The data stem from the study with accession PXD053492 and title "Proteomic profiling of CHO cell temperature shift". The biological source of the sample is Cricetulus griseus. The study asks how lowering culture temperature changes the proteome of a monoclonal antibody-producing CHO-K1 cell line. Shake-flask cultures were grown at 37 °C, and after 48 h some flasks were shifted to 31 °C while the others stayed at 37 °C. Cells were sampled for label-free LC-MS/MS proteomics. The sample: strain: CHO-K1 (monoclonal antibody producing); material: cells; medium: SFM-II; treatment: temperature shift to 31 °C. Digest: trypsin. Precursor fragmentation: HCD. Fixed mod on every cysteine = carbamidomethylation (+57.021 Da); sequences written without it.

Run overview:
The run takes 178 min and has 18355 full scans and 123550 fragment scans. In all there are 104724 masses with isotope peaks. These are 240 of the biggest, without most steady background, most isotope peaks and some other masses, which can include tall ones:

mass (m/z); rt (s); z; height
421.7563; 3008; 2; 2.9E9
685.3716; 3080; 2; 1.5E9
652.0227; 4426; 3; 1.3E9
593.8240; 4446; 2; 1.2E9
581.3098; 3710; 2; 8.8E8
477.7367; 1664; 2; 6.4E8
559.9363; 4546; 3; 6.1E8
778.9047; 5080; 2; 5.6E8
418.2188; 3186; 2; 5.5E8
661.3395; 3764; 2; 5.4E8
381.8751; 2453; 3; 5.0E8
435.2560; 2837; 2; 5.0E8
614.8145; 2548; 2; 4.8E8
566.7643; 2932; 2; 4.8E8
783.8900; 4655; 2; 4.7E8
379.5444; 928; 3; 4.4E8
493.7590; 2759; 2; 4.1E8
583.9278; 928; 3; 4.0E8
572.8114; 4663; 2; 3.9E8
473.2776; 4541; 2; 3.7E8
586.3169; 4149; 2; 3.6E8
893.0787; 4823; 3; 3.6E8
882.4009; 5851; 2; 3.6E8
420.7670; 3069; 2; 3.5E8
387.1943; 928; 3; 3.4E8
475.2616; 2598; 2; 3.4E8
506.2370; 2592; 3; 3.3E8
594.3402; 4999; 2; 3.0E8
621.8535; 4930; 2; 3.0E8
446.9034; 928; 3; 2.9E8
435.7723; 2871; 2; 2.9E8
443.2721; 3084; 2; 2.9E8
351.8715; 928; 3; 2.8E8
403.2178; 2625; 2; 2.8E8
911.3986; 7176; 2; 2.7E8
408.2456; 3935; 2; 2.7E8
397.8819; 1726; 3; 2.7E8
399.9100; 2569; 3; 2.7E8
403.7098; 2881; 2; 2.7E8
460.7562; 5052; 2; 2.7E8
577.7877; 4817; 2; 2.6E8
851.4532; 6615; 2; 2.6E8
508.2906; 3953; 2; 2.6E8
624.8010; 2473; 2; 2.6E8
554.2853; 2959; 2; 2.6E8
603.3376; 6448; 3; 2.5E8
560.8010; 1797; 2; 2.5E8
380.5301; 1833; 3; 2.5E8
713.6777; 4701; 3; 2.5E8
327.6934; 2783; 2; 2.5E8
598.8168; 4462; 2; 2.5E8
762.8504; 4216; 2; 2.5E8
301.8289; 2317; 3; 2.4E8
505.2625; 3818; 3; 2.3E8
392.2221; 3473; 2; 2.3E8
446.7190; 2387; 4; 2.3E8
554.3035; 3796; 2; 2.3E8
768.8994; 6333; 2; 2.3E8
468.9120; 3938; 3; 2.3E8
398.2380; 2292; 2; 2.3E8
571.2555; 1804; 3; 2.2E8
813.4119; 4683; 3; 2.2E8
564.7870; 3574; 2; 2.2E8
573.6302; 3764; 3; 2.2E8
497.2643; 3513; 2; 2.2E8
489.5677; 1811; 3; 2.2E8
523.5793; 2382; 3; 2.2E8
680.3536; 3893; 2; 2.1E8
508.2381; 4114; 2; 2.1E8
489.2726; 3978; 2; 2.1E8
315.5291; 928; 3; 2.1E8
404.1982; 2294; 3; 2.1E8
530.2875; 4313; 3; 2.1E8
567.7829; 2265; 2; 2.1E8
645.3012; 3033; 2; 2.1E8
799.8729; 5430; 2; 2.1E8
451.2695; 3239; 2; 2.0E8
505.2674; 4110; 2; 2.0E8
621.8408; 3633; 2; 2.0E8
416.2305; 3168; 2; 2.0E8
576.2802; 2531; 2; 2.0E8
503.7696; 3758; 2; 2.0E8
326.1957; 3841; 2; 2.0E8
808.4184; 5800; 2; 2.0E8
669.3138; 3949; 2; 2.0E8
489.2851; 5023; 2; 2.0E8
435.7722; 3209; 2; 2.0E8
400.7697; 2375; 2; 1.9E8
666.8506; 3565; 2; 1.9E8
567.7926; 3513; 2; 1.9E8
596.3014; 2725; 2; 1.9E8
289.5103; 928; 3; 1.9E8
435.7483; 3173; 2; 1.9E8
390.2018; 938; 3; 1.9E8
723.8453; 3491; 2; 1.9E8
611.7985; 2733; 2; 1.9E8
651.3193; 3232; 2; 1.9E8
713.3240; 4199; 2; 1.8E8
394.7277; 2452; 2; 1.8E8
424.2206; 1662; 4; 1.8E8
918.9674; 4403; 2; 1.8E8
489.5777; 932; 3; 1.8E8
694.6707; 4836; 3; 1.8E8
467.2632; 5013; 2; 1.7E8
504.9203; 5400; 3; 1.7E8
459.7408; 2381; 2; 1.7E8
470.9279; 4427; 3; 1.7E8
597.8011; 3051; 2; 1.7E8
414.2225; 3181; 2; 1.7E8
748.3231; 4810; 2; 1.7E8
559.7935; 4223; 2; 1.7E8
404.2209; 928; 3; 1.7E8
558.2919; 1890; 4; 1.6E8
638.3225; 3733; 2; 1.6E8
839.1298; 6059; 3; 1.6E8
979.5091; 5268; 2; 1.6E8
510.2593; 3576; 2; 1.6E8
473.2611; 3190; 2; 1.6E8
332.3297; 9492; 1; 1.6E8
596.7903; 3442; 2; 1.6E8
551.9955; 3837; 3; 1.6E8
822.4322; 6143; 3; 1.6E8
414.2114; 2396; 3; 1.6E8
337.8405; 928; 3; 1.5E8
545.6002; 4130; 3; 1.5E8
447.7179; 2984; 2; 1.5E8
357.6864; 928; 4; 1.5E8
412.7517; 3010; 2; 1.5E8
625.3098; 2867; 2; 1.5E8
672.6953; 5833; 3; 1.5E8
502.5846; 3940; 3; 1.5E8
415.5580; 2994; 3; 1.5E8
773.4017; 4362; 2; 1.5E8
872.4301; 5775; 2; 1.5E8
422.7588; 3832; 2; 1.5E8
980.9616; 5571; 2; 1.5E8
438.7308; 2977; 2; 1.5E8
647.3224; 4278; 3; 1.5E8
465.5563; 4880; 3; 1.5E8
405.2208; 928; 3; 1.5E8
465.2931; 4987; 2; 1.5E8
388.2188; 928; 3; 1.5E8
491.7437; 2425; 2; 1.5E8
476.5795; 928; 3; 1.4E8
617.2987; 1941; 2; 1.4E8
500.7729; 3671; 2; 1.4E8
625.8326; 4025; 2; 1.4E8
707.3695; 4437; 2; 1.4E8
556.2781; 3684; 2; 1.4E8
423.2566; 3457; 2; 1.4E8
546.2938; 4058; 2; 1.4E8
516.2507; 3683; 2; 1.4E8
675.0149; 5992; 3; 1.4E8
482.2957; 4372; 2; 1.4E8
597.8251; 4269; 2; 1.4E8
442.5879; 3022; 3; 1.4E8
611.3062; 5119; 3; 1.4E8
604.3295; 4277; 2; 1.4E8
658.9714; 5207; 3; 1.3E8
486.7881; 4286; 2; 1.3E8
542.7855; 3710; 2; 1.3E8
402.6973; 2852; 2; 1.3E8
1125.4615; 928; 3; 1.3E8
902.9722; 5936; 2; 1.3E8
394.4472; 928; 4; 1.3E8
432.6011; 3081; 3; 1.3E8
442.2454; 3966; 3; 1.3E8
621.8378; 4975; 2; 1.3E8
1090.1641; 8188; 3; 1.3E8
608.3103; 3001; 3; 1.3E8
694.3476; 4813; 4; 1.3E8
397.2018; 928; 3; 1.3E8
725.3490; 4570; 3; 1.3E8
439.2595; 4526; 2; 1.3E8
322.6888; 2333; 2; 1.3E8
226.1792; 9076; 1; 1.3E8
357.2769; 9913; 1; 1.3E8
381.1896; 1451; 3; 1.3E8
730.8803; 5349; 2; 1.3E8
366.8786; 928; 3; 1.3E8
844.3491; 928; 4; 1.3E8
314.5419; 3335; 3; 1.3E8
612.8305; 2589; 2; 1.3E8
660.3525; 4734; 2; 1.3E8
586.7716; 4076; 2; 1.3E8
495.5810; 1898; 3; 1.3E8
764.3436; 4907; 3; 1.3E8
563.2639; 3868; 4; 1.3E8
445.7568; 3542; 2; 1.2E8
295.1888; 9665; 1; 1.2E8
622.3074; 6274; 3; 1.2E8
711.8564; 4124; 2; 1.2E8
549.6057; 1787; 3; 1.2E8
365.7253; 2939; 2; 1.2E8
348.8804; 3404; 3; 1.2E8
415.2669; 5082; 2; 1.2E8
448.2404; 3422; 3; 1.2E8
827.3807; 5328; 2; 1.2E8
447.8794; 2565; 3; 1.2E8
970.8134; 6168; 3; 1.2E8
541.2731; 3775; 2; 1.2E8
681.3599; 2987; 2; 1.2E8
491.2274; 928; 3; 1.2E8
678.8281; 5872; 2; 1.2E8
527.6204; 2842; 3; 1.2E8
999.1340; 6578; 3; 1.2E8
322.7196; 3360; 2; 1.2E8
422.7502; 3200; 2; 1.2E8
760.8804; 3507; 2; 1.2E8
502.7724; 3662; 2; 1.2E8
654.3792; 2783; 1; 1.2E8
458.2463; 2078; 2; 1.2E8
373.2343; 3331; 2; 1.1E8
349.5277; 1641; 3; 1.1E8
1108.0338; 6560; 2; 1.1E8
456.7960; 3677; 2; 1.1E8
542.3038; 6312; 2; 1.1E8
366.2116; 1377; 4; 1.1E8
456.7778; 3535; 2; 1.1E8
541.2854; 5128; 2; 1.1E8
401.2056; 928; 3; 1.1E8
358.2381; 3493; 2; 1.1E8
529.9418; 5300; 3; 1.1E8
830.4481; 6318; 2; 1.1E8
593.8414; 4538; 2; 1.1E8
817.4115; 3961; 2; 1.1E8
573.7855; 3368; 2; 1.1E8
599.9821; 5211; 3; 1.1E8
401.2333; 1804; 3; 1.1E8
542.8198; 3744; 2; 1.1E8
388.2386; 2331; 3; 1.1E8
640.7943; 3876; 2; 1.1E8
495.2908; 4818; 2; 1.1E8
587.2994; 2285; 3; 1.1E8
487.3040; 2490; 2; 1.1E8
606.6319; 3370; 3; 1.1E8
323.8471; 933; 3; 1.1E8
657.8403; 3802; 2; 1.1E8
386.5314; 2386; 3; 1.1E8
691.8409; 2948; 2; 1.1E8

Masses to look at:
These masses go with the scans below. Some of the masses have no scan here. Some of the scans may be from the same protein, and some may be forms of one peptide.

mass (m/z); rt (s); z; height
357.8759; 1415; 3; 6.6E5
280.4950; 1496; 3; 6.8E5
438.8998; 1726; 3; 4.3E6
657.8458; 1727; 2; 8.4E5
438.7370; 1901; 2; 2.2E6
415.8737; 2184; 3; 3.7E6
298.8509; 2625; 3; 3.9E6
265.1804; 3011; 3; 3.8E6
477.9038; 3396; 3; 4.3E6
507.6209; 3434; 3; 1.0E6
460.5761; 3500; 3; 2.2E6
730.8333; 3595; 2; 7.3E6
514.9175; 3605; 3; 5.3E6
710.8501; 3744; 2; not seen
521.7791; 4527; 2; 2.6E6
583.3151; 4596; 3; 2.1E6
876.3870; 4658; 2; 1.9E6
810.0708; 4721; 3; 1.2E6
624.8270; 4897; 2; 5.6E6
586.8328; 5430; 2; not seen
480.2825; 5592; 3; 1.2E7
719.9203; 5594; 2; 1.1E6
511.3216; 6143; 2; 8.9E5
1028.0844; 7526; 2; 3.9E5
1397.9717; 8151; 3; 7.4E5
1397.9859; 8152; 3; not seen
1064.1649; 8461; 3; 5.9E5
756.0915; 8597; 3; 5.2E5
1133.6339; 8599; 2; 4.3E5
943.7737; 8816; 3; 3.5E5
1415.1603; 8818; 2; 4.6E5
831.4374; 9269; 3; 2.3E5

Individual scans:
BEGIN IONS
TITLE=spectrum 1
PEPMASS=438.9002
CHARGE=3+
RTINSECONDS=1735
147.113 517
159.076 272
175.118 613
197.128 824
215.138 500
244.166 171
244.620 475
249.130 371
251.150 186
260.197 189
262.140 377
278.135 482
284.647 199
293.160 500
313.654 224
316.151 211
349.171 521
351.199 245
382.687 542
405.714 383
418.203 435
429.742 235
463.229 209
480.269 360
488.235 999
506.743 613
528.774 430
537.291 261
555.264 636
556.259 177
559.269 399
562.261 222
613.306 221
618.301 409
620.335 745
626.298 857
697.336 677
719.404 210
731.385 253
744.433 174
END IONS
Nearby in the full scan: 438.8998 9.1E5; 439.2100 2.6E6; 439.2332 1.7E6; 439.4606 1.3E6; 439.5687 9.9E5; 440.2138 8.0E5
Fragment assignments:
| m/z | ion |
|---|---|
| 147.11 | y1 +K |
| 262.14 | y2 +D |
| 488.24 | y4 +PE |
| 244.62 | y4^2 |
| 559.27 | y5 +A |
Suggested sequence: LKELNGTAPEDK [fairly high, 90%]
Likely interfering peptide: KHEAFESDLAAHQDR (4+, m/z 439.21): y1 175.12, y3 418.20, y4 555.26, b5 613.31, y5 626.30, y6 697.34

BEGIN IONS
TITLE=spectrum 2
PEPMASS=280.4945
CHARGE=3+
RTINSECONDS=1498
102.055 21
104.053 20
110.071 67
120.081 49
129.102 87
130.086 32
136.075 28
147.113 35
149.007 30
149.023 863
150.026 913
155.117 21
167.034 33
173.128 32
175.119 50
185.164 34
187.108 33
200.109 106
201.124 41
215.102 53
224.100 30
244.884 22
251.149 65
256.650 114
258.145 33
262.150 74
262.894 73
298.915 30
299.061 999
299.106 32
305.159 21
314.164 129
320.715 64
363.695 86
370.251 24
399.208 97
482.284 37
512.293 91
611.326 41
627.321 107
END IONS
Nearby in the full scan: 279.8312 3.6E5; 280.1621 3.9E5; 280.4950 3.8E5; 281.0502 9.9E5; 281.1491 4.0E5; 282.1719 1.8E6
Fragment assignments:
| m/z | ion |
|---|---|
| 175.12 | y1 +R |
| 262.15 | y2 +S |
| 399.21 | y3 +H |
| 200.11 | y3^2 |
| 512.29 | y4 +L |
| 256.65 | y4^2 |
| 627.32 | y5 +D |
| 314.16 | y5^2 |
| 363.70 | y6^2 +V |
| 305.16 | y5-H2O^2 |
| 185.16 | a2 |
| 110.07 | imm H |
Suggested sequence: IVDLHSR [high, 99%]

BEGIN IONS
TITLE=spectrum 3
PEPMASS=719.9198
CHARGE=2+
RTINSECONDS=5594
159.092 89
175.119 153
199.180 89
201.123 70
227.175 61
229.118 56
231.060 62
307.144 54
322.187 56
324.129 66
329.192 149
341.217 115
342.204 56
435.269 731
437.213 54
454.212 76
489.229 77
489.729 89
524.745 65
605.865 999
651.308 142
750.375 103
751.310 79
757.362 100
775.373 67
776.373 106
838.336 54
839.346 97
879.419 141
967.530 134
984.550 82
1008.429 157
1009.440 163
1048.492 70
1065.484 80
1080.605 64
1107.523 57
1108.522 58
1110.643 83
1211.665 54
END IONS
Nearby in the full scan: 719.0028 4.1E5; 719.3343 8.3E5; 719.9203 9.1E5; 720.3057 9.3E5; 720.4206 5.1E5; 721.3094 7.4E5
Fragment assignments:
| m/z | ion |
|---|---|
| 175.12 | y1 +R |
| 329.19 | y3 +PG |
| 435.27 | y8^2 |
| 984.55 | y9 +D |
| 605.87 | y11^2 +IL |
| 229.12 | b2 +ID |
| 342.20 | b3 +I |
| 1110.64 | b10 |
| 967.53 | y9-NH3 |
| 1080.61 | y10-NH3 |
| 201.12 | a2 |
| 199.18 | int. IL-CO |
| 227.18 | int. IL |
Suggested sequence: IDILDSALLRPGR [high, 99%]
Likely interfering peptide: DAHLPPGSMAAVGLSWEECK (3+, m/z 719.00): y2 307.14, b3 324.13, b4 437.21, y5 751.31, b8 775.37, y6 838.34, b11 1048.49

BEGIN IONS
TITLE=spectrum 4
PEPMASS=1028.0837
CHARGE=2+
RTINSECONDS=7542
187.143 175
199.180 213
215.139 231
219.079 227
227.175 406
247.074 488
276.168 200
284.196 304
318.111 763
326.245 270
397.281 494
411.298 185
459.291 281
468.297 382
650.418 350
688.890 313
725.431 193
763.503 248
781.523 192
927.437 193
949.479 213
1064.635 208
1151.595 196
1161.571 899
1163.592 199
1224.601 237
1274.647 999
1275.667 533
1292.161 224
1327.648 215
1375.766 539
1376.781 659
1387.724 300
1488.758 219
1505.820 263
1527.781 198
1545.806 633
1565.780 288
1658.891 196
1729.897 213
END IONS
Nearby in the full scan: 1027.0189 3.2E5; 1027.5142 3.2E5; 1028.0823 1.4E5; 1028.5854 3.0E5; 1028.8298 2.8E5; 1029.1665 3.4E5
Fragment assignments:
| m/z | ion |
|---|---|
| 459.29 | y4 |
| 1161.57 | y11 |
| 1274.65 | y12 +I |
| 1387.72 | y13 +L |
| 1545.81 | y15 +GT |
| 1658.89 | y16 +L |
| 227.18 | b2 +LL |
| 326.25 | b3 +V |
| 397.28 | b4 +A |
| 781.52 | b8 |
| 1527.78 | y15-H2O |
| 650.42 | b7-H2O |
| 763.50 | b8-H2O |
| 199.18 | a2 |
| 187.14 | int. TL-CO |
| 215.14 | int. TL |
| 284.20 | int. LVA |
Suggested sequence: LLVALGTLISDDSNAIQLAK [fairly high, 90%]

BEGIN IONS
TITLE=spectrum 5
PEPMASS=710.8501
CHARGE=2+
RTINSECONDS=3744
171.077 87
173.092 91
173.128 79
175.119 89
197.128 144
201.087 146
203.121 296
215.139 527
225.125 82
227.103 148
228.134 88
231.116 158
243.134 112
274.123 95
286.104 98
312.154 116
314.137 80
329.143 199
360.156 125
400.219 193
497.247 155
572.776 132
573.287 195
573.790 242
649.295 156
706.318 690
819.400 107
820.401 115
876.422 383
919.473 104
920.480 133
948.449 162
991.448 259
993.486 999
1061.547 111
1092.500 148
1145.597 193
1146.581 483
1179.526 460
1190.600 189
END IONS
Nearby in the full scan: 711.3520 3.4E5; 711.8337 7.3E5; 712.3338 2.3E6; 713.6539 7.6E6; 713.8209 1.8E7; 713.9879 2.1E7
Fragment assignments:
| m/z | ion |
|---|---|
| 820.40 | y7 |
| 948.45 | y8 +Q |
| 1061.55 | y9 +L |
| 1190.60 | y10 +E |
| 231.12 | b2 +MV |
| 360.16 | b3 +E |
| 203.12 | a2 |
Suggested sequence: MVELQEQLSSEK [fairly high, 90%]

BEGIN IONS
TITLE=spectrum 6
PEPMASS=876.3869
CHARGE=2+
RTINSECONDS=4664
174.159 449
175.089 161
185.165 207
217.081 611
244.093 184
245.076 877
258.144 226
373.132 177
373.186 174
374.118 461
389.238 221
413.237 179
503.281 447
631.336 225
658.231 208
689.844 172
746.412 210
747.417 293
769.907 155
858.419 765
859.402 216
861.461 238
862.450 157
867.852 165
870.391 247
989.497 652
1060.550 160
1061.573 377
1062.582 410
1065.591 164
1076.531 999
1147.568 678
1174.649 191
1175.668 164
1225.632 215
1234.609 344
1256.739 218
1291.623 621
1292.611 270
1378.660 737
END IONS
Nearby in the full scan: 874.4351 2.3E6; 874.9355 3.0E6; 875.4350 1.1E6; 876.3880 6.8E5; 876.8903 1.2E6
Fragment assignments:
| m/z | ion |
|---|---|
| 389.24 | y3 +LEK |
| 503.28 | y4 +N |
| 631.34 | y5 +Q |
| 989.50 | y8 +NPF |
| 1076.53 | y9 +S |
| 1147.57 | y10 +A |
| 1234.61 | y11 +S |
| 1291.62 | y12 +G |
| 1378.66 | y13 +S |
| 245.08 | b2 +DE |
| 374.12 | b3 +E |
| 258.14 | y2-H2O |
| 658.23 | b7-H2O |
| 217.08 | a2 |
| 373.19 | int. PFQ |
Suggested sequence: DEESGSASNPFQNLEK [high, 99%]

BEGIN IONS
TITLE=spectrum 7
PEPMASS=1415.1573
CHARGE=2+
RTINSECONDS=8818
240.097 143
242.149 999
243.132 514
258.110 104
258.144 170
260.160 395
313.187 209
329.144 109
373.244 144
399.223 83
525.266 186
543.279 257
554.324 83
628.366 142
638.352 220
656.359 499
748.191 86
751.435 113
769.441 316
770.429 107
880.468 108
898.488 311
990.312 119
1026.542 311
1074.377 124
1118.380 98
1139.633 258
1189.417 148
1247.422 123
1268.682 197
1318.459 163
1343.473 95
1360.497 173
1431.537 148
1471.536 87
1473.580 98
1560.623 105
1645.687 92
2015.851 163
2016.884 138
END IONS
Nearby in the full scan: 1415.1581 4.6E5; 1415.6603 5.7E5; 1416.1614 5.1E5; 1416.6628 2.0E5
Fragment assignments:
| m/z | ion |
|---|---|
| 260.16 | y2 +QL |
| 373.24 | y3 +L |
| 258.14 | b3 +SAV |
| 543.28 | b6 +LDG |
| 656.36 | b7 +I |
| 769.44 | b8 +L |
| 898.49 | b9 +E |
| 1026.54 | b10 +Q |
| 1139.63 | b11 +L |
| 1268.68 | b12 +E |
| 2015.85 | b19 |
| 242.15 | y2-H2O |
| 243.13 | y2-NH3 |
| 525.27 | b6-H2O |
| 638.35 | b7-H2O |
| 751.44 | b8-H2O |
| 880.47 | b9-H2O |
| 628.37 | a7 |
| 240.10 | int. EQ-H2O |
| 258.11 | int. EQ |
| 313.19 | int. QAL |
| 329.14 | int. EQA |
| 399.22 | int. AVLD |
Suggested sequence: SAVLDGILEQLEDGDDDDDIEQALQL [fairly high, 90%]

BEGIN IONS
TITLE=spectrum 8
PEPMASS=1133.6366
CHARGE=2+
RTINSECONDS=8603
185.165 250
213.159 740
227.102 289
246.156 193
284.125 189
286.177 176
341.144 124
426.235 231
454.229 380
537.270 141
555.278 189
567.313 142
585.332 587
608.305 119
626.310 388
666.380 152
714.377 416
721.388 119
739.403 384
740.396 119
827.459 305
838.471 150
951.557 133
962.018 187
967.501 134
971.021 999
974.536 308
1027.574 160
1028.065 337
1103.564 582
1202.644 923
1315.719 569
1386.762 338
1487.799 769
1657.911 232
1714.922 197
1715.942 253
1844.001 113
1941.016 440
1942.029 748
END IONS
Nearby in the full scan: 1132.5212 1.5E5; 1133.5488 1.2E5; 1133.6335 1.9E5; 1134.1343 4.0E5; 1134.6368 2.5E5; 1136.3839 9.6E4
Fragment assignments:
| m/z | ion |
|---|---|
| 246.16 | y2 +AR |
| 585.33 | y5 +PLE |
| 714.38 | y6 +E |
| 827.46 | y7 +L |
| 974.54 | y8 +F |
| 1103.56 | y9 +E |
| 1202.64 | y10 +V |
| 1315.72 | y11 +I |
| 1386.76 | y12 +A |
| 1487.80 | y13 +T |
| 1657.91 | y15 +GI |
| 1714.92 | y16 +G |
| 1844.00 | y17 +E |
| 1941.02 | y18 +P |
| 971.02 | y18^2 |
| 1027.57 | y19^2 +L |
| 213.16 | b2 +VL |
| 666.38 | b7 |
| 951.56 | b10 +ITA |
| 962.02 | y18-H2O^2 |
| 185.17 | a2 |
| 227.10 | int. PE |
| 284.13 | int. PEG |
| 286.18 | int. ITA |
| 341.14 | int. PEGG |
| 454.23 | int. PEGGI |
| 555.28 | int. PEGGIT |
| 1942.03 | y18 isotope |
Suggested sequence: VLLPEGGITAIVEFLEPLEAR [high, 99%]

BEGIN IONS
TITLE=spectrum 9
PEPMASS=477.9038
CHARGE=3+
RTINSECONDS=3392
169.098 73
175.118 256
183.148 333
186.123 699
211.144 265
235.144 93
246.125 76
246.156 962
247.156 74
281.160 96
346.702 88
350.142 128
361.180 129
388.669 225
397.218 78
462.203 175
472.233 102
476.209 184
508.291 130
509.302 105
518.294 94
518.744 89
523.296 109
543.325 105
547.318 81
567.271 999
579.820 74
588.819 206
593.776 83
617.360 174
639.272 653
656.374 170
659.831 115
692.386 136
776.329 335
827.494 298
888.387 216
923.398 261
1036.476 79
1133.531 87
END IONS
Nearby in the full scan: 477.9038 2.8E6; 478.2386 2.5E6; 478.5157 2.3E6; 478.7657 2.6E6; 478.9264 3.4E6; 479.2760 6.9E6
Fragment assignments:
| m/z | ion |
|---|---|
| 175.12 | y1 +R |
| 246.16 | y2 +A |
| 361.18 | y3 +D |
| 476.21 | y4 +D |
| 639.27 | y5 +Y |
| 776.33 | y6 +H |
| 388.67 | y6^2 |
| 923.40 | y7 +F |
| 462.20 | y7^2 |
| 1036.48 | y8 +L |
| 518.74 | y8^2 |
| 1133.53 | y9 +P |
| 567.27 | y9^2 |
| 659.83 | y11^2 +GK |
| 509.30 | b5 |
| 656.37 | b6 +F |
| 397.22 | b7^2 +H |
| 593.78 | b10^2 +YDD |
| 281.16 | b3-H2O |
| 472.23 | precursor-NH3^3 |
| 183.15 | int. PL-CO |
| 186.12 | int. GK |
| 211.14 | int. PL |
Suggested sequence: [+42.0106]-AGKPLFHYDDAR [high, 99%]

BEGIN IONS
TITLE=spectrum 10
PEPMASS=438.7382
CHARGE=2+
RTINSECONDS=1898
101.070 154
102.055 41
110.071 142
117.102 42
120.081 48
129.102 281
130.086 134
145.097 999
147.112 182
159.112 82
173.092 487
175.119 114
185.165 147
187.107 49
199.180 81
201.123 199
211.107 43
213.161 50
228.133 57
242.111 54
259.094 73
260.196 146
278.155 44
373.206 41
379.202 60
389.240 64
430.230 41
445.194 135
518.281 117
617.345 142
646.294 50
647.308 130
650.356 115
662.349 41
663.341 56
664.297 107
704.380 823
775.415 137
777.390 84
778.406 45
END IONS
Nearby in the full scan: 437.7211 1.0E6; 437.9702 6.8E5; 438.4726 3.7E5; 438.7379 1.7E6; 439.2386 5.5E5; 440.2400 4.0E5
Fragment assignments:
| m/z | ion |
|---|---|
| 147.11 | y1 +K |
| 260.20 | y2 +I |
| 389.24 | y3 +E |
| 518.28 | y4 +E |
| 617.35 | y5 +V |
| 704.38 | y6 +S |
| 775.42 | y7 +A |
| 173.09 | b2 +TA |
| 129.10 | y1-H2O |
| 130.09 | y1-NH3 |
| 242.11 | b3-H2O |
| 145.10 | a2 |
| 159.11 | int. SV-CO |
| 187.11 | int. SV |
| 259.09 | int. EE |
| 445.19 | int. SVEE |
| 102.06 | imm E |
Suggested sequence: TASVEEIK [high, 99%]

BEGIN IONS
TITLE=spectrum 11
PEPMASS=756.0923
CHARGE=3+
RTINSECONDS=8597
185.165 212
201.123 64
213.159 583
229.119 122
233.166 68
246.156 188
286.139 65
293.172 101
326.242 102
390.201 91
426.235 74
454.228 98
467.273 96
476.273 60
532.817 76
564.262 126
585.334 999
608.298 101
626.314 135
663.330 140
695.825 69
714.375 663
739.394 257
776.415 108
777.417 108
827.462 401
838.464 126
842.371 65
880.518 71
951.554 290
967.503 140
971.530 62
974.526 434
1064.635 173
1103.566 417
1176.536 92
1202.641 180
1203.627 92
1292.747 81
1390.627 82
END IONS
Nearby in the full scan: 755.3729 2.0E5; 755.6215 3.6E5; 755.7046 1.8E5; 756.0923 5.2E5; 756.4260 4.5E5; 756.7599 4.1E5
The same neutral mass as scan 8, in a different charge state and at about the same time. Recurring here: scan 8's b10, y2, y5, y6, y7, y8, y9 and y10.
Fragment assignments:
| m/z | ion |
|---|---|
| 246.16 | y2 +AR |
| 585.33 | y5 +PLE |
| 293.17 | y5^2 |
| 714.38 | y6 +E |
| 827.46 | y7 +L |
| 974.53 | y8 +F |
| 1103.57 | y9 +E |
| 1202.64 | y10 +V |
| 213.16 | b2 +VL |
| 326.24 | b3 +L |
| 880.52 | b9 |
| 951.55 | b10 +A |
| 1064.64 | b11 +I |
| 1292.75 | b13 +VE |
| 185.17 | a2 |
| 201.12 | int. VE-CO |
| 229.12 | int. VE |
| 454.23 | int. PEGGI |
Suggested sequence: VLLPEGGITAIVEFLEPLEAR [high, 99%]
Likely interfering peptide: AEFEVHEVYAVDVLVSSGEGK (3+, m/z 755.37): y4 390.20, y6 564.26, y7 663.33, y8 776.42, b7 842.37

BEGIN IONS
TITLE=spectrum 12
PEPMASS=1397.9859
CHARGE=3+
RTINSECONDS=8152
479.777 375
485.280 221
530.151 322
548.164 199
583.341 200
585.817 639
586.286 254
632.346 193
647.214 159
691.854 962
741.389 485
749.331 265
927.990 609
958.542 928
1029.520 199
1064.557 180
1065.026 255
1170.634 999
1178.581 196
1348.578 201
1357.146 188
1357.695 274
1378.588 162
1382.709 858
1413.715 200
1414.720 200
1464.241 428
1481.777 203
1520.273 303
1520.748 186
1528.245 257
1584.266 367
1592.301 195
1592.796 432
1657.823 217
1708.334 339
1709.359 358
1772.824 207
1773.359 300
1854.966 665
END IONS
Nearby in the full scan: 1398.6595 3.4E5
Fragment assignments:
| m/z | ion |
|---|---|
| 485.28 | y4 |
| 632.35 | y5 +F |
| 958.54 | y8 +PTK |
| 479.78 | y8^2 |
| 1170.63 | y10 +PD |
| 585.82 | y10^2 |
| 1382.71 | y12 +PD |
| 691.85 | y12^2 |
| 1481.78 | y13 +V |
| 741.39 | y13^2 |
| 1854.97 | y16 +PLY |
| 927.99 | y16^2 |
| 1064.56 | y19^2 +ASD |
| 1178.58 | y21^2 +EV |
| 1357.15 | y24^2 +EDL |
| 1413.72 | y25^2 +I |
| 1464.24 | y26^2 +T |
| 1528.25 | y27^2 +Q |
| 1592.30 | y28^2 +Q |
| 1657.82 | y29^2 +M |
| 1708.33 | y30^2 +T |
| 548.16 | b5 |
| 530.15 | b5-H2O |
| 1592.80 | y28^2 isotope |
Suggested sequence: EMDGDVETMQQTIEDLEVASDPLYVPDPDPTKFPVNR isolated at M+1 [fairly high, 90%]

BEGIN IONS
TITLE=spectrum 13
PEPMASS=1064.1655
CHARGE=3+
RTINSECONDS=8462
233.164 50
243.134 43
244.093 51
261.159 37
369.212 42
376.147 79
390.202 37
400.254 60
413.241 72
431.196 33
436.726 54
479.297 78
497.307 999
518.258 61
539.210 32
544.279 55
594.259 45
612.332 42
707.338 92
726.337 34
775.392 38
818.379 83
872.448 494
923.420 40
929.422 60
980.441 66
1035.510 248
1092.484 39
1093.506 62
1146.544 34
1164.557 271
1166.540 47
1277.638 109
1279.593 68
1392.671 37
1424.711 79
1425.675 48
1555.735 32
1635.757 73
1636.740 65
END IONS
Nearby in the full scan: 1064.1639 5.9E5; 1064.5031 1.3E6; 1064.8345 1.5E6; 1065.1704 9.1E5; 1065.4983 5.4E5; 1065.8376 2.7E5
Fragment assignments:
| m/z | ion |
|---|---|
| 400.25 | y4 |
| 497.31 | y5 +P |
| 612.33 | y6 +D |
| 775.39 | y7 +Y |
| 872.45 | y8 +P |
| 436.73 | y8^2 |
| 1035.51 | y9 +Y |
| 518.26 | y9^2 |
| 1277.64 | y11 +IE |
| 1424.71 | y12 +F |
| 1555.74 | y13 +M |
| 413.24 | b4 |
| 544.28 | b5 +M |
| 707.34 | b6 +Y |
| 923.42 | b8 +SE |
| 980.44 | b9 +G |
| 1093.51 | b10 +L |
| 1164.56 | b11 +A |
| 1279.59 | b12 +D |
| 1392.67 | b13 +L |
| 1635.76 | b15 +NE |
| 1146.54 | b11-H2O |
| 233.16 | int. FI-CO |
| 243.13 | int. IE |
| 244.09 | int. NE |
| 261.16 | int. FI |
| 376.15 | int. PYD |
| 390.20 | int. FIE |
| 539.21 | int. YPYD |
Suggested sequence: ALIDMYSEGLADLNEMFIEYPYDPPGVK [high, 99%]

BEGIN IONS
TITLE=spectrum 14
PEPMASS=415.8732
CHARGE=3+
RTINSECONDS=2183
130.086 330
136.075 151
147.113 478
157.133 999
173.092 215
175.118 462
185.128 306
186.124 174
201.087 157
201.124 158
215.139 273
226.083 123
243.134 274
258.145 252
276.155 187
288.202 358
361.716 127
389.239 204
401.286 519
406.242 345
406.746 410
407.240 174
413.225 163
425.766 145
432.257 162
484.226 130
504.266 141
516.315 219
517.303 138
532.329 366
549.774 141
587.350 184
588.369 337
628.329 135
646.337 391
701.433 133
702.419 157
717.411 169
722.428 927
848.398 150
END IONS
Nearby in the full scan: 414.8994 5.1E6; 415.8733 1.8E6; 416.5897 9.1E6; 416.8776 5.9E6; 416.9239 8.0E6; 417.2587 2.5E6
Fragment assignments:
| m/z | ion |
|---|---|
| 147.11 | y1 +K |
| 276.16 | y2 +E |
| 389.24 | y3 +L |
| 504.27 | y4 +D |
| 848.40 | y7 +TNE |
| 549.77 | y9^2 +IH |
| 130.09 | y1-NH3 |
| 258.15 | y2-H2O |
| 484.23 | y8-H2O^2 |
Suggested sequence: FIHTNEDLEK [high, 99%]

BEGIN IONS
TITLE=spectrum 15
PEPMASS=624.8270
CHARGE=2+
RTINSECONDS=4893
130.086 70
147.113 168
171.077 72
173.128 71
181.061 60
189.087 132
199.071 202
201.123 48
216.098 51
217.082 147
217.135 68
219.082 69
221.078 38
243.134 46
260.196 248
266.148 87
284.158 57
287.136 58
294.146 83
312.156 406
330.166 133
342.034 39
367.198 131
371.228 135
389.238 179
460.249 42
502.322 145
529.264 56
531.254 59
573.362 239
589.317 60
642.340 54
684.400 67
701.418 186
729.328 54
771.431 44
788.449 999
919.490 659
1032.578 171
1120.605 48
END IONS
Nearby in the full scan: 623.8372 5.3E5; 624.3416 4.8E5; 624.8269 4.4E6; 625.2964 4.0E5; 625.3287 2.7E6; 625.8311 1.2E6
Fragment assignments:
| m/z | ion |
|---|---|
| 147.11 | y1 +K |
| 260.20 | y2 +L |
| 389.24 | y3 +E |
| 502.32 | y4 +I |
| 573.36 | y5 +A |
| 701.42 | y6 +Q |
| 788.45 | y7 +S |
| 919.49 | y8 +M |
| 460.25 | y8^2 |
| 1032.58 | y9 +L |
| 217.08 | b2 +ES |
| 330.17 | b3 +L |
| 130.09 | y1-NH3 |
| 371.23 | y3-H2O |
| 199.07 | b2-H2O |
| 312.16 | b3-H2O |
| 729.33 | b7-H2O |
| 189.09 | a2 |
| 173.13 | int. SL-CO |
| 201.12 | int. SL |
| 216.10 | int. SQ |
| 243.13 | int. IE |
| 287.14 | int. SQA |
Suggested sequence: ESLMSQAIELK [high, 99%]

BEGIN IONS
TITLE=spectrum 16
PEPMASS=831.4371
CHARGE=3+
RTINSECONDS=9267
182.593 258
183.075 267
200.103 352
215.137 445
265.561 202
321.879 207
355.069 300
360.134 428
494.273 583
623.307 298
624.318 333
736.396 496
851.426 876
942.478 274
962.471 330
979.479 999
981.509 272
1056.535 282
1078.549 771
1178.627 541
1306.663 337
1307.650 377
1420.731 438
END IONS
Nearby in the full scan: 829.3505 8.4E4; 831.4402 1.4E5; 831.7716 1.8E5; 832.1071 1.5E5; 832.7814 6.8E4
Fragment assignments:
| m/z | ion |
|---|---|
| 494.27 | y4 |
| 623.31 | y5 +E |
| 736.40 | y6 +L |
| 851.43 | y7 +D |
| 979.48 | y8 +Q |
| 1078.55 | y9 +V |
| 1306.66 | y11 +EV |
| 200.10 | b2 +AQ |
| 360.13 | b3 +C |
| 962.47 | y8-NH3 |
| 183.08 | b2-NH3 |
| 942.48 | b9-H2O |
| 1056.54 | b10-NH3 |
| 215.14 | int. TI |
Suggested sequence: AQCLSVISTILEVVQDLEATFR [fairly high, 90%]

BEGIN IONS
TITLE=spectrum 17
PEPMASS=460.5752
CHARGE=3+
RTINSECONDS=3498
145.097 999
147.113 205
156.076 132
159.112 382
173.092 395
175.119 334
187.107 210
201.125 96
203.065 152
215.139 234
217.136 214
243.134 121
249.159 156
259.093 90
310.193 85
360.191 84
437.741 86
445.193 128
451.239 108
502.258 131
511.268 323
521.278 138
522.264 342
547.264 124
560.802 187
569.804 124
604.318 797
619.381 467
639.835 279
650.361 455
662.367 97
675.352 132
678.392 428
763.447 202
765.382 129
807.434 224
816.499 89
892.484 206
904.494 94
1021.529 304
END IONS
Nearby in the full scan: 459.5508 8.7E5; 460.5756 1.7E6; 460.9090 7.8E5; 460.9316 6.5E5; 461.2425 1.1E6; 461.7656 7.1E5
Relative to scan 10, the neutral mass is about 503.24 Da heavier. Shared peaks include that scan's b2. Shifted by that mass: scan 10's y1 to 650.36 (y5 here), y2 to 763.45 (y6 here), y3 to 892.48 (y7 here), y4 to 1021.53 (y8 here).
Fragment assignments:
| m/z | ion |
|---|---|
| 175.12 | y1 +R |
| 522.26 | y4 +AFE |
| 650.36 | y5 +K |
| 763.45 | y6 +I |
| 892.48 | y7 +E |
| 1021.53 | y8 +E |
| 511.27 | y8^2 |
| 560.80 | y9^2 +V |
| 604.32 | y10^2 +S |
| 639.84 | y11^2 +A |
| 173.09 | b2 +TA |
| 437.74 | y7-H2O^2 |
| 502.26 | y8-H2O^2 |
| 145.10 | a2 |
| 159.11 | int. SV-CO |
| 187.11 | int. SV |
| 215.14 | int. EI-CO |
| 243.13 | int. EI |
| 259.09 | int. EE |
| 445.19 | int. SVEE |
Suggested sequence: TASVEEIKAFER [high, 99%]

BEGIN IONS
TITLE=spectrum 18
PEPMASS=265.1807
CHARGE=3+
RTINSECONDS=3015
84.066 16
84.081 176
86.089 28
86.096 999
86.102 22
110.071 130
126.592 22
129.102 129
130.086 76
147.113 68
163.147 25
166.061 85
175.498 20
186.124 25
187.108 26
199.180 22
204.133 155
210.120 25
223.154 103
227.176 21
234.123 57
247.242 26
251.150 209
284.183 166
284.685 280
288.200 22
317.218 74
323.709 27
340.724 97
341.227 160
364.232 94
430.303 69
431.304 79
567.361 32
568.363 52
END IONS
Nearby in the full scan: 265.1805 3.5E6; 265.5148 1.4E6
Fragment assignments:
| m/z | ion |
|---|---|
| 147.11 | y1 +K |
| 204.13 | y2 +G |
| 317.22 | y3 +L |
| 430.30 | y4 +L |
| 567.36 | y5 +H |
| 284.18 | y5^2 |
| 340.72 | y6^2 +L |
| 227.18 | b2 +IL |
| 364.23 | b3 +H |
| 129.10 | y1-H2O |
| 130.09 | y1-NH3 |
| 186.12 | y2-H2O |
| 187.11 | y2-NH3 |
| 199.18 | a2 |
| 223.15 | int. LH-CO |
| 251.15 | int. LH |
| 84.08 | imm K-NH3 |
| 86.10 | imm L/I |
| 110.07 | imm H |
Suggested sequence: ILHLLGK [high, 99%]

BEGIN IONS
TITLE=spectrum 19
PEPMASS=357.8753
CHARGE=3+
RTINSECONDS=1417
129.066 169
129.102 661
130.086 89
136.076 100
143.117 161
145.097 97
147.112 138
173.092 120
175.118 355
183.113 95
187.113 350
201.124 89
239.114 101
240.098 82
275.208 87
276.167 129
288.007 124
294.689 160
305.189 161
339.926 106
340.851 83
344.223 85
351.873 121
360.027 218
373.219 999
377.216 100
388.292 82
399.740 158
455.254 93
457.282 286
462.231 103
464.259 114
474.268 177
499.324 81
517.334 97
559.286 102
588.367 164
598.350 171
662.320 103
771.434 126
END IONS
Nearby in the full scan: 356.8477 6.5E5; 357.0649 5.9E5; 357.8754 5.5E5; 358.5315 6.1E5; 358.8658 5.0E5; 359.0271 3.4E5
Fragment assignments:
| m/z | ion |
|---|---|
| 175.12 | y1 +R |
| 276.17 | y2 +T |
| 373.22 | y3 +P |
| 187.11 | y3^2 |
| 474.27 | y4 +T |
| 771.43 | y7 +PSL |
| 173.09 | b2 +AT |
| 598.35 | b6 |
| 377.22 | y7-H2O^2 |
| 145.10 | a2 |
| 351.87 | precursor-H2O^3 |
| 183.11 | int. SL-H2O |
| 201.12 | int. SL |
Suggested sequence: ATKPSLTPTR [high, 99%]

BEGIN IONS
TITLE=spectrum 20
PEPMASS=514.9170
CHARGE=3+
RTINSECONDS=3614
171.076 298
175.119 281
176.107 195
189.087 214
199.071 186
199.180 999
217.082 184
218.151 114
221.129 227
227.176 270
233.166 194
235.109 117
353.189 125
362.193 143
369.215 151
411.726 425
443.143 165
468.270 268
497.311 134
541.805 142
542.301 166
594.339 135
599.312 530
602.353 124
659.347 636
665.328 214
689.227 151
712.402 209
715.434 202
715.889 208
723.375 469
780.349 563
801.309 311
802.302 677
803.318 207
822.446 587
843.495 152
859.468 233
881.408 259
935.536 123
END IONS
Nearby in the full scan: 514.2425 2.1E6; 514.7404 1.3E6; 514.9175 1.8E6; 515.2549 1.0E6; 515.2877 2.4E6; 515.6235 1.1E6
Fragment assignments:
| m/z | ion |
|---|---|
| 175.12 | y1 +R |
| 594.34 | y4 +QYK |
| 723.38 | y5 +E |
| 362.19 | y5^2 |
| 822.45 | y6 +V |
| 411.73 | y6^2 |
| 935.54 | y7 +I |
| 468.27 | y7^2 |
| 541.81 | y8^2 +F |
| 599.31 | y9^2 +D |
| 217.08 | b2 +ES |
| 353.19 | y5-H2O^2 |
| 199.07 | b2-H2O |
| 443.14 | b4-H2O |
| 189.09 | a2 |
Suggested sequence: ESEDFIVEQYKR [high, 99%]

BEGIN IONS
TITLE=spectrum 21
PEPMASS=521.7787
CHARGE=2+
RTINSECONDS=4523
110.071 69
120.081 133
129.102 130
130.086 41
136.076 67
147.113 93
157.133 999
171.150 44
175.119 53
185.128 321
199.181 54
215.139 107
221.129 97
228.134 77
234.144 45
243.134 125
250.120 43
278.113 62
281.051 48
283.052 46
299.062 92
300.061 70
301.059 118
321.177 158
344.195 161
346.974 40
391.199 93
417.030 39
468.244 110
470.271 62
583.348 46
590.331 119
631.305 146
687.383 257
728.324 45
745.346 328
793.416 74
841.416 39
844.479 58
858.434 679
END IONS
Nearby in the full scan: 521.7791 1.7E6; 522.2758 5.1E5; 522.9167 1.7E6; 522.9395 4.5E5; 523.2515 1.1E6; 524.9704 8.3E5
Fragment assignments:
| m/z | ion |
|---|---|
| 147.11 | y1 +K |
| 234.14 | y2 +S |
| 321.18 | y3 +S |
| 468.24 | y4 +F |
| 631.31 | y5 +Y |
| 745.35 | y6 +N |
| 858.43 | y7 +L |
| 185.13 | b2 +AI |
| 129.10 | y1-H2O |
| 130.09 | y1-NH3 |
| 728.32 | y6-NH3 |
| 157.13 | a2 |
| 228.13 | int. LN |
| 250.12 | int. NY-CO |
| 278.11 | int. NY |
| 391.20 | int. LNY |
| 120.08 | imm F |
| 136.08 | imm Y |
Suggested sequence: AILNYFSSK [high, 99%]

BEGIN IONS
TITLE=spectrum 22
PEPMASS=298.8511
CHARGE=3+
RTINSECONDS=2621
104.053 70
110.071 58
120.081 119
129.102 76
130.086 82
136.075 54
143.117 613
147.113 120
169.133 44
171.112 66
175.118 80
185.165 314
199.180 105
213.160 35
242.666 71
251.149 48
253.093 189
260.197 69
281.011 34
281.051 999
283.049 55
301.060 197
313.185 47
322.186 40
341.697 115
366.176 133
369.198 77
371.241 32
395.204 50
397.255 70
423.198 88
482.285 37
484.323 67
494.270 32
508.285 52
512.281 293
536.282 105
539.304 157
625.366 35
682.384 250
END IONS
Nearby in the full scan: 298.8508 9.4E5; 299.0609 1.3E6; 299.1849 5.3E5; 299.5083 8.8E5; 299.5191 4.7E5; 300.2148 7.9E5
Fragment assignments:
| m/z | ion |
|---|---|
| 147.11 | y1 +K |
| 260.20 | y2 +I |
| 397.26 | y3 +H |
| 512.28 | y4 +D |
| 625.37 | y5 +I |
| 313.19 | y5^2 |
| 682.38 | y6 +G |
| 341.70 | y6^2 |
| 213.16 | b2 +VI |
| 129.10 | y1-H2O |
| 130.09 | y1-NH3 |
| 494.27 | y4-H2O |
| 185.17 | a2 |
| 366.18 | int. IDH |
| 423.20 | int. GIDH |
| 110.07 | imm H |
Suggested sequence: VIGIDHIK [high, 99%]

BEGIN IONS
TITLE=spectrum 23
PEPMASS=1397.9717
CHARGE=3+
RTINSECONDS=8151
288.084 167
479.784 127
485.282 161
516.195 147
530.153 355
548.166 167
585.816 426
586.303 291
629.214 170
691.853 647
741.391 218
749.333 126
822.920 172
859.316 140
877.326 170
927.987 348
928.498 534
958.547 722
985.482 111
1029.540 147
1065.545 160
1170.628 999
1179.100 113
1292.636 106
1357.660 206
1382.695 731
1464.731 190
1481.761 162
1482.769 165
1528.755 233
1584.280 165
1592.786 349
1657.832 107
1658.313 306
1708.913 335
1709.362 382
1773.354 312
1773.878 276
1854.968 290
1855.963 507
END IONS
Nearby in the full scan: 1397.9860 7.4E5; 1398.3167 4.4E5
Fragment assignments: no ion series assigned
Suggested sequence: unknown

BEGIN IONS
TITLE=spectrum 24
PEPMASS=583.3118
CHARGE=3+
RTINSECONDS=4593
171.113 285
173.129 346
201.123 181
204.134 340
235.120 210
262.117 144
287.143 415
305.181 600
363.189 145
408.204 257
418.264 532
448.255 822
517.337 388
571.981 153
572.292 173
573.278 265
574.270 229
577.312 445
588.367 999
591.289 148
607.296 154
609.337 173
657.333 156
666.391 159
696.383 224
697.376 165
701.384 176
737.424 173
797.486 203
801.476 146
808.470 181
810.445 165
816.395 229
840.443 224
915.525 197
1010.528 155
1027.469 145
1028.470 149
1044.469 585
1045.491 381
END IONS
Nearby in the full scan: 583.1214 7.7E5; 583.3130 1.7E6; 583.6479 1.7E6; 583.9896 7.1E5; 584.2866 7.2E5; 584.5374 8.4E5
Fragment assignments: no ion series assigned
Suggested sequence: unassigned

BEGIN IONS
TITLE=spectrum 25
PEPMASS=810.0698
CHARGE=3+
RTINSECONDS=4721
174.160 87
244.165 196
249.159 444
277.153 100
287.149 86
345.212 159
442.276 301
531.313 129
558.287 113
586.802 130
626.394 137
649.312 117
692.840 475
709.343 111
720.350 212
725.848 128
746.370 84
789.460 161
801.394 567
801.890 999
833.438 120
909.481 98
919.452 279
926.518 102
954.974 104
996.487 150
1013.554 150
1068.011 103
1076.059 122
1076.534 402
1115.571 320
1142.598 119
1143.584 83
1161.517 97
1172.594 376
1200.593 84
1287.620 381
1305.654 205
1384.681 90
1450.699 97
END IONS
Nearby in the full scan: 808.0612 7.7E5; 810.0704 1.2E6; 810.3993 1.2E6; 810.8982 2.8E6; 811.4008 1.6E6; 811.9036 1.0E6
Fragment assignments: no ion series assigned
Suggested sequence: unidentified

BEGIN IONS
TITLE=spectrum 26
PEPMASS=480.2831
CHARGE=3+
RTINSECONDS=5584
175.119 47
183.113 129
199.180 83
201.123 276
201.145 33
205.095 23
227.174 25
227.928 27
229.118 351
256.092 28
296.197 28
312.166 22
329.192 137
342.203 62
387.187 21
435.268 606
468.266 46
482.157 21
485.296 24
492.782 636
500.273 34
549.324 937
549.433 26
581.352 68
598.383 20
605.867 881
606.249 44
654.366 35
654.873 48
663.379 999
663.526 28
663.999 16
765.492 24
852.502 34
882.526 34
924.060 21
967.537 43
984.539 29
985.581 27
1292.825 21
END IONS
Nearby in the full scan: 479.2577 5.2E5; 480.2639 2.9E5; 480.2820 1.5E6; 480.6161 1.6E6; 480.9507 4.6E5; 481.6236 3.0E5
Same neutral mass as scan 3, in a different charge state and at about the same time. Shared peaks include that scan's b2, b3, y1, y3, y8^2 and y11^2.
Fragment assignments:
| m/z | ion |
|---|---|
| 175.12 | y1 +R |
| 329.19 | y3 +PG |
| 485.30 | y4 +R |
| 598.38 | y5 +L |
| 435.27 | y8^2 +SAL |
| 492.78 | y9^2 +D |
| 549.32 | y10^2 +L |
| 605.87 | y11^2 +I |
| 663.38 | y12^2 +D |
| 229.12 | b2 +ID |
| 342.20 | b3 +I |
| 312.17 | y3-NH3 |
| 468.27 | y4-NH3 |
| 581.35 | y5-NH3 |
| 852.50 | y8-NH3 |
| 967.54 | y9-NH3 |
| 654.87 | y12-NH3^2 |
| 201.12 | a2 |
| 199.18 | int. IL-CO |
| 227.17 | int. IL |
| 387.19 | int. LDSA |
Suggested sequence: IDILDSALLRPGR [high, 99%]

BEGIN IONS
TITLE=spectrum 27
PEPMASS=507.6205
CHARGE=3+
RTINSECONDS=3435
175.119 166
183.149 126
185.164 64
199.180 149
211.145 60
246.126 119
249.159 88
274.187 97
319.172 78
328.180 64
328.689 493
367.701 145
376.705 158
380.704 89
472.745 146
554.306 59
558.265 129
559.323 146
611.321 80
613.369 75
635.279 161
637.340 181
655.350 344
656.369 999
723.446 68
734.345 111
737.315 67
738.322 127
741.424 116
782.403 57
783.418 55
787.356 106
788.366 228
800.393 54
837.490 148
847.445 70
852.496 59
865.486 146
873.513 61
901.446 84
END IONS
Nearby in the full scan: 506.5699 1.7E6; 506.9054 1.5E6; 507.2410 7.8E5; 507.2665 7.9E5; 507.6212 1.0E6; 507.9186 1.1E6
Fragment assignments:
| m/z | ion |
|---|---|
| 175.12 | y1 +R |
| 274.19 | y2 +V |
| 559.32 | y5 +GVE |
| 656.37 | y6 +P |
| 328.69 | y6^2 |
| 554.31 | b6 |
| 655.35 | b7 +T |
| 328.18 | b7^2 |
| 376.71 | b8^2 +P |
| 865.49 | b9 +L |
| 637.34 | b7-H2O |
| 319.17 | b7-H2O^2 |
| 367.70 | b8-H2O^2 |
| 837.49 | a9 |
| 183.15 | int. PL-CO |
| 211.15 | int. PL |
Suggested sequence: RPGSVGTPLPGVEVR [high, 99%]
Likely interfering peptide: HTGYVIELQHVVK (3+, m/z 508.28): b5 558.27, y6 723.45, b7 800.39, y7 852.50

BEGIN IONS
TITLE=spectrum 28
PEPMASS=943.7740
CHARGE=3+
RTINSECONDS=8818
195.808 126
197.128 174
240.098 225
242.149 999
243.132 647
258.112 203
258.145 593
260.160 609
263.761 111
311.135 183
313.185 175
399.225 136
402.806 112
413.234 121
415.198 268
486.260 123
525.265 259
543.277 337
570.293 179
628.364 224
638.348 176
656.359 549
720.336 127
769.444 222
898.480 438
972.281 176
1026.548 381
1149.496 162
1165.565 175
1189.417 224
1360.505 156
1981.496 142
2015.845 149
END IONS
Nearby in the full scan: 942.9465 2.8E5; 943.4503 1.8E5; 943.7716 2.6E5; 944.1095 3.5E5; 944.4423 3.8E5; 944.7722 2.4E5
The same neutral mass as scan 7, at another charge and at about the same time. Recurring here: that scan's b3, b6, b7, b8, b9, b10, b19 and y2.
Fragment assignments:
| m/z | ion |
|---|---|
| 260.16 | y2 +QL |
| 258.15 | b3 +SAV |
| 486.26 | b5 +LD |
| 543.28 | b6 +G |
| 656.36 | b7 +I |
| 769.44 | b8 +L |
| 898.48 | b9 +E |
| 1026.55 | b10 +Q |
| 2015.85 | b19 |
| 242.15 | y2-H2O |
| 243.13 | y2-NH3 |
| 525.27 | b6-H2O |
| 638.35 | b7-H2O |
| 628.36 | a7 |
| 313.19 | int. QAL |
| 399.23 | int. AVLD |
Suggested sequence: SAVLDGILEQLEDGDDDDDIEQALQL [fairly high, 90%]

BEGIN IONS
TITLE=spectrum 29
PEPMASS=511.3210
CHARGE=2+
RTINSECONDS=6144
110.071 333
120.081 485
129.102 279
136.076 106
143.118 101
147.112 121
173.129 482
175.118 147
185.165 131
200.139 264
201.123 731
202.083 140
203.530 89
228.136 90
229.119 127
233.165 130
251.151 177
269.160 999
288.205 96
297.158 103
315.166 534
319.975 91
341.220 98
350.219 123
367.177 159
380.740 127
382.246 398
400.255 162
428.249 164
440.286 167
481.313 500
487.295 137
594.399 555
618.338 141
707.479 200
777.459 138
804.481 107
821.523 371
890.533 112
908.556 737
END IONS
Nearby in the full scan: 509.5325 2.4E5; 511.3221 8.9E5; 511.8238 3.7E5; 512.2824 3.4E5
Fragment assignments:
| m/z | ion |
|---|---|
| 269.16 | y2 +HL |
| 382.25 | y3 +L |
| 481.31 | y4 +V |
| 594.40 | y5 +I |
| 707.48 | y6 +L |
| 821.52 | y7 +N |
| 908.56 | y8 +S |
| 201.12 | b2 +IS |
| 315.17 | b3 +N |
| 428.25 | b4 +L |
| 251.15 | y2-H2O |
| 297.16 | b3-H2O |
| 173.13 | a2 |
| 400.26 | a4 |
| 202.08 | int. SN |
| 341.22 | int. NLI |
| 350.22 | int. VLH |
| 440.29 | int. NLIV |
| 110.07 | imm H |
Suggested sequence: ISNLIVLHL [fairly high, 95%]

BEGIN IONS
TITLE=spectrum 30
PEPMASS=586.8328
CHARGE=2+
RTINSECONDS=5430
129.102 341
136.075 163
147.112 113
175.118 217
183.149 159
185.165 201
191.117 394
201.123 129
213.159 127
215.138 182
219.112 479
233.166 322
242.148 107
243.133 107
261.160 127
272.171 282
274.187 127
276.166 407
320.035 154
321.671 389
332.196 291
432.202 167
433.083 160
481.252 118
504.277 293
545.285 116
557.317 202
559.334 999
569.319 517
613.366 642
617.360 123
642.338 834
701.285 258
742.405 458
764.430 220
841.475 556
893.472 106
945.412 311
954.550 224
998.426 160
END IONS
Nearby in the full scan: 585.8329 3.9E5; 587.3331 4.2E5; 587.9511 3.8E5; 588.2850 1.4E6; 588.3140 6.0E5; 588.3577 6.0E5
Fragment assignments:
| m/z | ion |
|---|---|
| 175.12 | y1 +R |
| 274.19 | y2 +V |
| 613.37 | y5 +PLE |
| 742.41 | y6 +E |
| 841.48 | y7 +V |
| 219.11 | b2 +AF |
| 332.20 | b3 +I |
| 191.12 | a2 |
Suggested sequence: AFIVEPLEVR [high, 99%]

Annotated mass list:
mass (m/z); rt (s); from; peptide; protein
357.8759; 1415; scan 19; ATKPSLTPTR; Rbm19
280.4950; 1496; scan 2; IVDLHSR; Mcm6
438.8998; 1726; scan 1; LKELNGTAPEDK; Plaa
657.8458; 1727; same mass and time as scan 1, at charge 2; LKELNGTAPEDK; Plaa
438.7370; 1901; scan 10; TASVEEIK; Plaa
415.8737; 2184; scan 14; FIHTNEDLEK; glutathione transferase (A0A8C2QM53)
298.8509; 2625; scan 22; VIGIDHIK; Protein-L-isoaspartate O-methyltransferase (A0A061IK25)
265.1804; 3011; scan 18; ILHLLGK; Coatomer subunit gamma (A0A8C2MVK5)
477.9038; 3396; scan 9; [+42.0106]-AGKPLFHYDDAR; glutathione transferase (A0A8C2QM53)
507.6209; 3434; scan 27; RPGSVGTPLPGVEVR; Malonate--CoA ligase ACSF3, mitochondrial (A0A061I8S8)
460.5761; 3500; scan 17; TASVEEIKAFER; Plaa
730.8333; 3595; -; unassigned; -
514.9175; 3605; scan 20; ESEDFIVEQYKR; Mcm6
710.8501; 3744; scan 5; MVELQEQLSSEK; Akap9
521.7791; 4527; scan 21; AILNYFSSK; glutathione transferase (A0A8C2QM53)
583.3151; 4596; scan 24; unassigned; -
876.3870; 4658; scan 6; DEESGSASNPFQNLEK; Coatomer subunit gamma (A0A8C2MVK5)
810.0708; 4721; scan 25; unassigned; -
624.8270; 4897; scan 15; ESLMSQAIELK; Plaa
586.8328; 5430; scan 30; AFIVEPLEVR; Akap9
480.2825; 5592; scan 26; IDILDSALLRPGR; 26S protease regulatory subunit 8 (G3HCU8)
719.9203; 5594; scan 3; IDILDSALLRPGR; 26S protease regulatory subunit 8 (G3HCU8)
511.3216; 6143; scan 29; ISNLIVLHL; Mcm6
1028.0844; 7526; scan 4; LLVALGTLISDDSNAIQLAK; Plaa
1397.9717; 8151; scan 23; unassigned; -
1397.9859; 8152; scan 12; EMDGDVETMQQTIEDLEVASDPLYVPDPDPTKFPVNR isolated at M+1; Appl1
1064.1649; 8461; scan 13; ALIDMYSEGLADLNEMFIEYPYDPPGVK; glutathione transferase (A0A8C2QM53)
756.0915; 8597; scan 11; VLLPEGGITAIVEFLEPLEAR; Rbm19
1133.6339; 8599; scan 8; VLLPEGGITAIVEFLEPLEAR; Rbm19
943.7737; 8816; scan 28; SAVLDGILEQLEDGDDDDDIEQALQL; Rbm19
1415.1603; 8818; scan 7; SAVLDGILEQLEDGDDDDDIEQALQL; Rbm19
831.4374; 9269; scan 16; AQCLSVISTILEVVQDLEATFR; Plaa

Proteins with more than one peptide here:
- Scans 1, 4, 10, 15, 16 and 17: 6 peptides of Phospholipase A-2-activating protein (Plaa, G3HH63). These scans cover residues 304-315, 555-566, 681-691 and 723-764 of its 795 residues.
- Scans 2, 20 and 29: 3 peptides of DNA replication licensing factor MCM6 (Mcm6, A0A8C2MPK3). These scans cover residues 552-558, 589-600 and 723-731 of its 821 residues.
- Scans 5 and 30: 2 peptides of A-kinase anchor protein 9 isoform X13 (Akap9, A0A9J7F564). These scans cover residues 903-912 and 2964-2975 of its 3715 residues.
- Scans 6 and 18: 2 peptides of Coatomer subunit gamma (A0A8C2MVK5). These scans cover residues 9-24 and 455-461 of its 864 residues.
- Scans 7, 8, 11, 19 and 28: 3 peptides of Probable RNA-binding protein 19 (Rbm19, G3GU41). These scans cover residues 613-633, 805-814 and 929-954 of its 954 residues.
- Scans 9, 13, 14 and 21: 4 peptides of glutathione transferase (LOC100753770, A0A8C2QM53). These scans cover residues 2-13, 34-43, 70-78 and 90-117 of its 222 residues.